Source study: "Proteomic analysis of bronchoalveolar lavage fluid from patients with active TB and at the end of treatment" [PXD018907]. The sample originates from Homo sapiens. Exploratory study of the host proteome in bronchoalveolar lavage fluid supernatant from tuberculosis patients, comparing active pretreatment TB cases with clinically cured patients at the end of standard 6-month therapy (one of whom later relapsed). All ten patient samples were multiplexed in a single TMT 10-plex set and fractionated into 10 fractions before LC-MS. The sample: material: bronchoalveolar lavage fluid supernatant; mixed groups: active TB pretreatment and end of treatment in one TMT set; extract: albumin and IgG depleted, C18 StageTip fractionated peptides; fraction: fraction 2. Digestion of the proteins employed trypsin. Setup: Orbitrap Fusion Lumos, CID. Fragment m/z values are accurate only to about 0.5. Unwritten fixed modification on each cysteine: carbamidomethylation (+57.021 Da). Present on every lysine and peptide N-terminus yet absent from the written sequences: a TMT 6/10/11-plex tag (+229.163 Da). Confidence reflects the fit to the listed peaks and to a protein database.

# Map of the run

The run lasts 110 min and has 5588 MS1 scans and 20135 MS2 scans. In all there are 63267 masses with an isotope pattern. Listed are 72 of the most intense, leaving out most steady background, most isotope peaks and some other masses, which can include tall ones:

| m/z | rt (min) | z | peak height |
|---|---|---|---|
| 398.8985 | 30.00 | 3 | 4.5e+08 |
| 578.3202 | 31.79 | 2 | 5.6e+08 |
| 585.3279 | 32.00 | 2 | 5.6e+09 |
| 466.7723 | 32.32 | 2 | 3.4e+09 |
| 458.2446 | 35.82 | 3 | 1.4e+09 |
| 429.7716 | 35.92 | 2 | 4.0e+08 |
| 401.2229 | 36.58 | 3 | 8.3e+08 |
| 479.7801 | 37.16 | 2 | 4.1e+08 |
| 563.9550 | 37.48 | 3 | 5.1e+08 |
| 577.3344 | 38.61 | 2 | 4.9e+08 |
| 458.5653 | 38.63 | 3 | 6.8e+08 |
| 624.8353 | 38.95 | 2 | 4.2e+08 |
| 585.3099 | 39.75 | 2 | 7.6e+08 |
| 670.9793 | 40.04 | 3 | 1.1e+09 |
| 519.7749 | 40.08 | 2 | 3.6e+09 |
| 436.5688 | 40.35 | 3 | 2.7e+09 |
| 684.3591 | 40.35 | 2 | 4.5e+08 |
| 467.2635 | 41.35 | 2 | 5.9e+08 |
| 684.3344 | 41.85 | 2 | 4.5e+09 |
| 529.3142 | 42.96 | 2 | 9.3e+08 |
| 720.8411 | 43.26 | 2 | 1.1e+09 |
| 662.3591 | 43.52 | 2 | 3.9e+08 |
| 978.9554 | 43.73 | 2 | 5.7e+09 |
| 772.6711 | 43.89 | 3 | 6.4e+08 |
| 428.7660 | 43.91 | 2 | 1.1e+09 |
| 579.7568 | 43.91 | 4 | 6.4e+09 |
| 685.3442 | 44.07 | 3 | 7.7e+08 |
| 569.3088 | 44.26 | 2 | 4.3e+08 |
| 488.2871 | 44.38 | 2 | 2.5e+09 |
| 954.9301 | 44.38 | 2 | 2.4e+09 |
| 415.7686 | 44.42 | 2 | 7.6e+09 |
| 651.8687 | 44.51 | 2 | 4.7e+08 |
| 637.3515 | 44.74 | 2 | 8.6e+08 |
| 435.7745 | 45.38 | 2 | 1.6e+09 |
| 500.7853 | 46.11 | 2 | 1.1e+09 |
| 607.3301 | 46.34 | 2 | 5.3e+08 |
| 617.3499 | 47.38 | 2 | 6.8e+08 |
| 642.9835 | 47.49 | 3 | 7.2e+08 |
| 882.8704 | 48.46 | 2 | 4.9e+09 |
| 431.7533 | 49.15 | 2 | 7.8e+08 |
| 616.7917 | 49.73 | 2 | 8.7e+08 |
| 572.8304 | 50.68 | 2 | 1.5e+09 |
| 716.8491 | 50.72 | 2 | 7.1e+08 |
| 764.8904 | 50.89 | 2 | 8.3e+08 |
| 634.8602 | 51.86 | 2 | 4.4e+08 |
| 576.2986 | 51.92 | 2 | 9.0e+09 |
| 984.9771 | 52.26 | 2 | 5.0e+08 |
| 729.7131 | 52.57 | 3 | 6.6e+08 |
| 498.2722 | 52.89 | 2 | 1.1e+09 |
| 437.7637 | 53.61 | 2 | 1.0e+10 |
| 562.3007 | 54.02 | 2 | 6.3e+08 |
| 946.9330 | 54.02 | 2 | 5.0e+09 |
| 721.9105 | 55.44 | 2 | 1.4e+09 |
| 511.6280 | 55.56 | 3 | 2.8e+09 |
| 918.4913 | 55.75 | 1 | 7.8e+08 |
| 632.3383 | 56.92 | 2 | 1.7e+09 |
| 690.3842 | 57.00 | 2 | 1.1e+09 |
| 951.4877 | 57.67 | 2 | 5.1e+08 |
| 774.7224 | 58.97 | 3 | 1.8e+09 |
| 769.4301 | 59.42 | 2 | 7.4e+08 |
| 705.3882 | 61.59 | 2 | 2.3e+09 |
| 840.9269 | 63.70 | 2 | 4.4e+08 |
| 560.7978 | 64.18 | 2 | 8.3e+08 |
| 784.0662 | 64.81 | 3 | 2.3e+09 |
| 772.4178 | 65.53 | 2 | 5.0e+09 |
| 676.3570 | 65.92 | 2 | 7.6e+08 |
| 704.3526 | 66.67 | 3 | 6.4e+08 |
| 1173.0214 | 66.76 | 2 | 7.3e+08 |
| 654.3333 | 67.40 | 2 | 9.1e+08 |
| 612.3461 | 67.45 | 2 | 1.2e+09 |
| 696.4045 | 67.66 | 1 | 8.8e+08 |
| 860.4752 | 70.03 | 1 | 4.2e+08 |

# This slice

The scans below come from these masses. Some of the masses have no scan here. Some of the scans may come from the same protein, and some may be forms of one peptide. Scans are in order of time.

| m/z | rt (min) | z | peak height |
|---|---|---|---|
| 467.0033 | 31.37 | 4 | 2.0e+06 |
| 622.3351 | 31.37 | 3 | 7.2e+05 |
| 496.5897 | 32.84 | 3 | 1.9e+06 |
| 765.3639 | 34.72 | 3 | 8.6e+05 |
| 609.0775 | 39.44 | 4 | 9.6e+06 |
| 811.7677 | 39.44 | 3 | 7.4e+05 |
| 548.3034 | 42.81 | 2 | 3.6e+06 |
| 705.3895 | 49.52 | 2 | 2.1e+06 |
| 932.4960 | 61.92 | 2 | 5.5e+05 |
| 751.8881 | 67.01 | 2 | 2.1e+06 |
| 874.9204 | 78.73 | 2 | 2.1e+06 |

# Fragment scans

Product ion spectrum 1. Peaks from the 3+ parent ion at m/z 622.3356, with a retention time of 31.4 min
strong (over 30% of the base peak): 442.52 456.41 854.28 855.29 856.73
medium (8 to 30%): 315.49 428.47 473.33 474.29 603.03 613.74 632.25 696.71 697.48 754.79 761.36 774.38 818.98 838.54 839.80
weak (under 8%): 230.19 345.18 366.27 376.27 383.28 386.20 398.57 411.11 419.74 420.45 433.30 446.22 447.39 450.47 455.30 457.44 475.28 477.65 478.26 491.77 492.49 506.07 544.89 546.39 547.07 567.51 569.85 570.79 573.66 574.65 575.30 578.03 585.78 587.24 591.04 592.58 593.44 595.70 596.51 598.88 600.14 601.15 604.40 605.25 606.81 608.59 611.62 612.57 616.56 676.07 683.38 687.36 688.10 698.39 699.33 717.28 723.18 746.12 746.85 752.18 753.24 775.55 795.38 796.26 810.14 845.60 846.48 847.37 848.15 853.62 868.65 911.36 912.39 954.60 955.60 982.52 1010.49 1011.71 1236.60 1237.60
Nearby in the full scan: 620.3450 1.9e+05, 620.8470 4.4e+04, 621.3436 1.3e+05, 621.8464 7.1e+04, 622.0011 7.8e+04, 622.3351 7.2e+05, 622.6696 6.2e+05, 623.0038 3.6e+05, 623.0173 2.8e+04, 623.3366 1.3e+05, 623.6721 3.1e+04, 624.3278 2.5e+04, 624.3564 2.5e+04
Peaks accounted for: y(1) +K at 376.27, y(2) +P at 473.33, y(3)²⁺ +R at 315.49, y(5)²⁺ +PE at 428.47, y(6) +V at 954.60, y(7)²⁺ +H at 546.39, y(12)²⁺ at 761.36, b(1) +D at 345.18, b(6) at 774.38, b(7) +H at 911.36, b(7)²⁺ at 456.41, b(8) +V at 1010.49, b(10) +PE at 1236.60, y(5)-NH3 at 838.54, y(10)²⁺ or a(4) at 632.25, y(11)²⁺ or b(11)²⁺ at 696.71, b(6)+i at 775.55, b(7)+i at 912.39, b(10)+i at 1237.60
Top candidate: DEEGGGHVPERPK (prob. 99%)
From: Lymphocyte-specific protein 1 (LSP1, P33241)

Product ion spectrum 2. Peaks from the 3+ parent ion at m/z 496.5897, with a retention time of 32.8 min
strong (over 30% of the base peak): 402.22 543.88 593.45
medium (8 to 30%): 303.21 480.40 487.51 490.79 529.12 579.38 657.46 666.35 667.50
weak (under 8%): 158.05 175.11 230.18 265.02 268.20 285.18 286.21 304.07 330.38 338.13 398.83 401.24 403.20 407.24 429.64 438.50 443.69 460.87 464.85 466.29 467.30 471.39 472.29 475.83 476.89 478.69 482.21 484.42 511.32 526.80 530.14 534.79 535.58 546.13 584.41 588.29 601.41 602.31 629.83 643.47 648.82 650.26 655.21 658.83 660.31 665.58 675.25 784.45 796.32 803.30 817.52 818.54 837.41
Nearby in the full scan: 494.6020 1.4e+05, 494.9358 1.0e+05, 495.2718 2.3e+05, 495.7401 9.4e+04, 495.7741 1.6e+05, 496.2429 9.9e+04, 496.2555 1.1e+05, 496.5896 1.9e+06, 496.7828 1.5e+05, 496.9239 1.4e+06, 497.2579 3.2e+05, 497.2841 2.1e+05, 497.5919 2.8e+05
Peaks accounted for: y(1) +R at 175.11, y(2) +Q at 303.21, y(8)²⁺ at 543.88, b(3) +GDW at 588.29, b(4) +S at 675.25, b(6)²⁺ +QR at 480.40, b(8)²⁺ +PE at 593.45, b(9)²⁺ +Q at 657.46, y(2)-H2O at 285.18, y(8)-H2O²⁺ at 534.79, b(2) or b(5)²⁺ at 402.22, y(4) or b(7)²⁺ at 529.12, prec-H2O³⁺ at 490.79
Top candidate: GDWSQRPEQR (prob. 99%)
From: Lymphocyte-specific protein 1 (LSP1, P33241)

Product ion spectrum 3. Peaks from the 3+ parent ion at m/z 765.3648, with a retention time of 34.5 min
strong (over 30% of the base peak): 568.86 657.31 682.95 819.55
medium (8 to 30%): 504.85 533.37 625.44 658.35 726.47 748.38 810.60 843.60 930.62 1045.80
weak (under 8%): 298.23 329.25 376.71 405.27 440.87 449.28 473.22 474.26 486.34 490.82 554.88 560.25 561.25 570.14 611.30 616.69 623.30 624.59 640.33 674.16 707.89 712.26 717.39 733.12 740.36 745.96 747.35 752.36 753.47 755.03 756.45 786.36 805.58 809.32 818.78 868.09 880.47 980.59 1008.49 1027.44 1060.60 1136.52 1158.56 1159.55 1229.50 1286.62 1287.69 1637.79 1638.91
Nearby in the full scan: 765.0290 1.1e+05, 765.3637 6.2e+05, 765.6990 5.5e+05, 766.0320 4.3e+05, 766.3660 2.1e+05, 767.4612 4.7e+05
Peaks accounted for: y(4) at 560.25, y(5) +P at 657.31, y(5)²⁺ at 329.25, y(6) +E at 786.36, y(7) +G at 843.60, y(8) +S at 930.62, y(10) +LD at 1158.56, y(11) +A at 1229.50, y(12) +G at 1286.62, b(2) +QQ at 486.34, b(3) +H at 623.30, b(4) +E at 752.36, b(4)²⁺ at 376.71, b(5)²⁺ +G at 405.27, b(6) +A at 880.47, b(6)²⁺ at 440.87, b(7) +Q at 1008.49, b(7)²⁺ at 504.85, b(8)²⁺ +G at 533.37, b(9) +A at 1136.52, b(9)²⁺ at 568.86, b(10)²⁺ +L at 625.44, b(11)²⁺ +D at 682.95, b(12)²⁺ +S at 726.47, b(13)²⁺ +G at 755.03, b(14) +E at 1637.79, b(14)²⁺ at 819.55, b(15)²⁺ +P at 868.09, b(12)-H2O²⁺ at 717.39, b(13)-H2O²⁺ at 745.96, b(14)-H2O²⁺ at 810.60, y(4)+i at 561.25, y(5)+i at 658.35, y(10)+i at 1159.55, y(12)+i at 1287.69, b(14)+i at 1638.91
Top candidate: QQHEGAQGALDSGEPPQCR (prob. 99%)
From: Lymphocyte-specific protein 1 (LSP1, P33241)

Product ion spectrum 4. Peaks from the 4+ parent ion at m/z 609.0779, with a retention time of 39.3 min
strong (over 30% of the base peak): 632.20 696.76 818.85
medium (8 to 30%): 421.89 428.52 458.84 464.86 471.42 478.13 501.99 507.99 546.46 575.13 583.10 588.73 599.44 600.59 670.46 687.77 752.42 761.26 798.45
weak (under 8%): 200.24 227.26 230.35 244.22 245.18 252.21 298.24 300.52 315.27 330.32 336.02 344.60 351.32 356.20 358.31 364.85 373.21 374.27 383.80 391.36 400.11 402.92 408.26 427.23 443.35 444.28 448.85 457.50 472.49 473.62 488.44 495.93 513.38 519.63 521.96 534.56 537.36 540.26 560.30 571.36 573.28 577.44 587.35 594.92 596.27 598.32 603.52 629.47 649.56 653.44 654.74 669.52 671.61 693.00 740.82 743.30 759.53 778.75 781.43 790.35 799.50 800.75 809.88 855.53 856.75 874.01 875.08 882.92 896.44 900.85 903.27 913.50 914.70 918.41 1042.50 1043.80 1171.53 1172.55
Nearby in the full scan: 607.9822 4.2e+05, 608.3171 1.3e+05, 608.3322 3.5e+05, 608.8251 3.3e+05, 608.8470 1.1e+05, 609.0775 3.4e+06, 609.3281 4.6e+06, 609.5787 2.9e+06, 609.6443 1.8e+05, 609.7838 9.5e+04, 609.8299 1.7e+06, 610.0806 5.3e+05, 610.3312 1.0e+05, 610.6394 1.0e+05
Compared with scan 1, this peptide measures about 568.30 Da heavier. Shared peaks include that scan's y(5)²⁺ and y(12)²⁺. Moved by the same mass: that scan's b(1) to 913.50 (b(6) here).
Peaks accounted for: y(5) at 855.53, y(5)²⁺ at 428.52, y(6)²⁺ +V at 478.13, y(8)²⁺ +GH at 575.13, y(9)²⁺ +G at 603.52, y(10)²⁺ +G at 632.20, y(10)³⁺ at 421.89, y(11)²⁺ +E at 696.76, y(11)³⁺ at 464.86, y(12)²⁺ +E at 761.26, y(12)³⁺ at 507.99, y(13)²⁺ +D at 818.85, y(14)³⁺ +Q at 588.73, b(2) +QL at 471.42, b(3) +Q at 599.44, b(4) +A at 670.46, b(5) +Q at 798.45, b(6) +D at 913.50, b(7) +E at 1042.50, b(8) +E at 1171.53, y(11)-H2O³⁺ at 458.84, y(12)-H2O³⁺ or y(12)-NH3³⁺ at 501.99, y(11)-H2O²⁺ or y(11)-NH3²⁺ at 687.77, b(2)+i at 472.49, b(4)+i at 671.61, b(5)+i at 799.50, b(6)+i at 914.70, b(8)+i at 1172.55
Top candidate: QLQAQDEEGGGHVPERPK (prob. 99%)
From: Lymphocyte-specific protein 1 (LSP1, P33241)

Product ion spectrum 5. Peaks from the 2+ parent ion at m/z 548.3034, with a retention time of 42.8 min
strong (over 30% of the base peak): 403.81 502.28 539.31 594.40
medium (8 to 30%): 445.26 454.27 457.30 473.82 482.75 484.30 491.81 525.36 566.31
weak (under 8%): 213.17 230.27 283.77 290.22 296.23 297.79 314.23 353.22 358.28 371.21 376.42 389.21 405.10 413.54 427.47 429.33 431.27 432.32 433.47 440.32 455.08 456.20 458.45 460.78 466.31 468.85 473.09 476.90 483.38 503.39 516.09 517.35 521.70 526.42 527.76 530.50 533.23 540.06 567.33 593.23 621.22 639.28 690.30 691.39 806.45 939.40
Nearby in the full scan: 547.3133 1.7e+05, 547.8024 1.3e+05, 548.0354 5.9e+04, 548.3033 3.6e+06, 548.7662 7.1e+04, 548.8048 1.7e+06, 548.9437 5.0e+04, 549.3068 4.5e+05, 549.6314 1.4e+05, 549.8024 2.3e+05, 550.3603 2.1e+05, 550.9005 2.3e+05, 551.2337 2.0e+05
Peaks accounted for: y(3) +TGI at 290.22, y(5) +PD at 502.28, y(6) +H at 639.28, b(1) +Q at 358.28, b(2) +V at 457.30, b(3) +H at 594.40, b(5) +PD at 806.45, b(5)²⁺ at 403.81, b(6)²⁺ +T at 454.27, b(7)²⁺ +G at 482.75, y(5)-H2O at 484.30, b(2)-NH3 at 440.32, b(6)-H2O²⁺ at 445.26, b(7)-H2O²⁺ at 473.82, a(3) at 566.31, prec-H2O²⁺ at 539.31, b(2)+i at 458.45, y(5)+i at 503.39
Top candidate: QVHPDTGI (prob. 99%)
From: Histone H2B type 1-D (H2BC5, P58876) (or a close relative)

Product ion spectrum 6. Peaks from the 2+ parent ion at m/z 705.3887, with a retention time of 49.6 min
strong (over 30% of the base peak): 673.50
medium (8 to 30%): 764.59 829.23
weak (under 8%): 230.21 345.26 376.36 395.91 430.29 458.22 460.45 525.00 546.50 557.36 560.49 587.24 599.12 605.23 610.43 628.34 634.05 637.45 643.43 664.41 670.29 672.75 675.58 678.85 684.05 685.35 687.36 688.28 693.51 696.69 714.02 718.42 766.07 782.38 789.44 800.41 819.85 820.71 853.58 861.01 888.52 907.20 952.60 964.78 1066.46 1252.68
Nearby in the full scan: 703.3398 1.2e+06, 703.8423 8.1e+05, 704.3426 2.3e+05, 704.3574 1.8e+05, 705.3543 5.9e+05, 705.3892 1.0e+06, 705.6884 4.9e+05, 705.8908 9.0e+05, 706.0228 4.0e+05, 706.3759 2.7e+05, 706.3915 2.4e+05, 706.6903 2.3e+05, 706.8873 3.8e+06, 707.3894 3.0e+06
Peaks accounted for: y(1) +K at 376.36, y(6) at 853.58, b(1) +D at 345.26, b(2) +I at 458.22, b(3) +V at 557.36, b(4) +A at 628.34, b(6) +GD at 800.41, y(5)-H2O at 764.59
Top candidate: DIVAGDM(+15.99)SK (prob. 99%)
From: Lymphocyte-specific protein 1 (LSP1, P33241)

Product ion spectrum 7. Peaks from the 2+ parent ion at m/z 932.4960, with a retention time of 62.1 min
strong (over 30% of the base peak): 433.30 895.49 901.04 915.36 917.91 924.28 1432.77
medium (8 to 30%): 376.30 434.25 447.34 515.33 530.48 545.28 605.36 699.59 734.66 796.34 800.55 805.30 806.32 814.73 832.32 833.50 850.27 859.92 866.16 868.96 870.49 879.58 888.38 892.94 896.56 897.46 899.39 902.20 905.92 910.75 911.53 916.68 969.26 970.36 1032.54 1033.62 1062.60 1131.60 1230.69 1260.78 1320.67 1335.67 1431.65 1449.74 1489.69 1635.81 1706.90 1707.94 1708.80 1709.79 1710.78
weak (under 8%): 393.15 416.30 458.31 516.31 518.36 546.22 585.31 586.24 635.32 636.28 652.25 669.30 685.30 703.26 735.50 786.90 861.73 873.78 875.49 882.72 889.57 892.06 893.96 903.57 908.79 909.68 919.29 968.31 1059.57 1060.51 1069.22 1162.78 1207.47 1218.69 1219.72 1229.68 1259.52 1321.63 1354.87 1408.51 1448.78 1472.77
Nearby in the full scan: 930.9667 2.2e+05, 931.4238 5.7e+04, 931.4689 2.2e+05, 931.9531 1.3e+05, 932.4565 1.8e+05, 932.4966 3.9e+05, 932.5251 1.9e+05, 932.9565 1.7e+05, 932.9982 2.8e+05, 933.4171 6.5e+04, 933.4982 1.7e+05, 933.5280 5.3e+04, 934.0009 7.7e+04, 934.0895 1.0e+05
Peaks accounted for: y(1) +K at 376.30, y(2) +A at 447.34, y(3) +A at 518.36, y(4) +S at 605.36, y(5) +Q(+0.98) at 734.66, y(6) +A at 805.30, y(8) +VQ at 1032.54, y(10) +GE at 1218.69, y(12) +ET at 1448.78, b(1) +W at 416.30, b(2) +E at 545.28, b(4) +TG at 703.26, b(5) +E at 832.32, b(7) +VQ at 1059.57, b(9) +AQ(+0.98) at 1259.52, y(12)-NH3 at 1431.65, b(4)-H2O at 685.30, a(6) at 903.57, y(5)+i at 735.50, y(10)+i at 1219.72
Top candidate: WETGEVQAQ(+0.98)SAAK (prob. 90%)
From: Lymphocyte-specific protein 1 (LSP1, P33241)

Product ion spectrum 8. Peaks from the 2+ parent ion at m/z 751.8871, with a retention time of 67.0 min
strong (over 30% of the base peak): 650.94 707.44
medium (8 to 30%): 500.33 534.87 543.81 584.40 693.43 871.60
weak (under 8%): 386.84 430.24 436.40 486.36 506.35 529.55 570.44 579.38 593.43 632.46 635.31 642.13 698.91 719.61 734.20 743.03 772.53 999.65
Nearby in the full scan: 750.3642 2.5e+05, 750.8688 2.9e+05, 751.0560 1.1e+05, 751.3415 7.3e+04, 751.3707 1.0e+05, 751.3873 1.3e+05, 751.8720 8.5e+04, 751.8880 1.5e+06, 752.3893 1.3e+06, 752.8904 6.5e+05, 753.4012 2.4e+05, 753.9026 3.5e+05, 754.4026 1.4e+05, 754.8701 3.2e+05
Peaks accounted for: b(2) +FE at 506.35, b(3) +E at 635.31, b(4) +H at 772.53, b(5) +V at 871.60, b(6) +Q at 999.65, b(6)²⁺ at 500.33, b(7)²⁺ +S at 543.81, b(8)²⁺ +V at 593.43, b(9)²⁺ +D at 650.94, b(10)²⁺ +I at 707.44, y(5)-H2O at 486.36, b(7)-H2O²⁺ at 534.87, b(8)-H2O²⁺ at 584.40, prec-H2O²⁺ at 743.03
Top candidate: FEEHVQSVDIA (prob. 99%)
From: Elongation factor 1-delta (EEF1D, P29692)

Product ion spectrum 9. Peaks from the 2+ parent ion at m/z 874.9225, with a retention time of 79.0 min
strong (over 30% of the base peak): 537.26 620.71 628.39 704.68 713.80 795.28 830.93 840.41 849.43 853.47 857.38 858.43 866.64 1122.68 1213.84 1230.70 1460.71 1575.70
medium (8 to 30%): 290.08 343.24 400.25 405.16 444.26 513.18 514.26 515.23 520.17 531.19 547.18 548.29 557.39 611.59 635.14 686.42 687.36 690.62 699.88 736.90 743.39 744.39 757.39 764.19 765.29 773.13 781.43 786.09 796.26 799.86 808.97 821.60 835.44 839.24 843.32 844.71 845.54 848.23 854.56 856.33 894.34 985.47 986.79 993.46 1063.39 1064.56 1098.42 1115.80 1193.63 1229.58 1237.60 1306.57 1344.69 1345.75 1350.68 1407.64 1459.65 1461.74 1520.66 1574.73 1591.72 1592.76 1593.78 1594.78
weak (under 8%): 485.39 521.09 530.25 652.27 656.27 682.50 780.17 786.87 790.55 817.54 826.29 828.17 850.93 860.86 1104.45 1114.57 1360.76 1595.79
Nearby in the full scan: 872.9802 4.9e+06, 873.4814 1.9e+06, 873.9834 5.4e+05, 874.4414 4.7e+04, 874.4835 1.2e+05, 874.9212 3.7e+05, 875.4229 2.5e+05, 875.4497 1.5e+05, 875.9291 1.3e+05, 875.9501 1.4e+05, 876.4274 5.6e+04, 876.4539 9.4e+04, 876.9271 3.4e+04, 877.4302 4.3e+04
Peaks accounted for: y(2) +DR at 290.08, y(3) +D at 405.16, y(4) +D at 520.17, y(5) +D at 635.14, y(6) +E at 764.19, y(9) +GLE at 1063.39, b(1) +L at 343.24, b(2) +T at 444.26, b(3) +L at 557.39, b(4) +E at 686.42, b(5) +G at 743.39, b(6) +L at 856.33, b(7) +E at 985.47, b(8) +E at 1114.57, b(9) +D at 1229.58, b(10) +D at 1344.69, b(11) +D at 1459.65, b(12) +D at 1574.73, y(4)+i at 521.09
Top candidate: LTLEGLEEDDDDR (prob. 90%)
From: Glycerophosphocholine phosphodiesterase GPCPD1 (GPCPD1, Q9NPB8)

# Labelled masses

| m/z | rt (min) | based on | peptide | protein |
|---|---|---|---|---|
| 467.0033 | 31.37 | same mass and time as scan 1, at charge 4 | DEEGGGHVPERPK | LSP1 |
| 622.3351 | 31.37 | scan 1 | DEEGGGHVPERPK | LSP1 |
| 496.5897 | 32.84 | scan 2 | GDWSQRPEQR | LSP1 |
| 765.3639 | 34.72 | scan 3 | QQHEGAQGALDSGEPPQCR | LSP1 |
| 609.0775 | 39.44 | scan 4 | QLQAQDEEGGGHVPERPK | LSP1 |
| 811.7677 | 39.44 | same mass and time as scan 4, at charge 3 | QLQAQDEEGGGHVPERPK | LSP1 |
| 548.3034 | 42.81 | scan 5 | QVHPDTGI | H2BC5 (or a close relative) |
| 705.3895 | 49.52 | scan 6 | DIVAGDM(+15.99)SK | LSP1 |
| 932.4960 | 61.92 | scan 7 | WETGEVQAQ(+0.98)SAAK | LSP1 |
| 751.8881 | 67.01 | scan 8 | FEEHVQSVDIA | EEF1D |
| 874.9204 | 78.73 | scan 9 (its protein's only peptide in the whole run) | LTLEGLEEDDDDR | GPCPD1 (rests on one peptide) |

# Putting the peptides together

- Scans 1, 2, 3, 4, 6 and 7: 6 peptides of Lymphocyte-specific protein 1 (LSP1, P33241). These scans cover residues 43-60, 82-110, 267-279 and 285-293 of its 339 residues.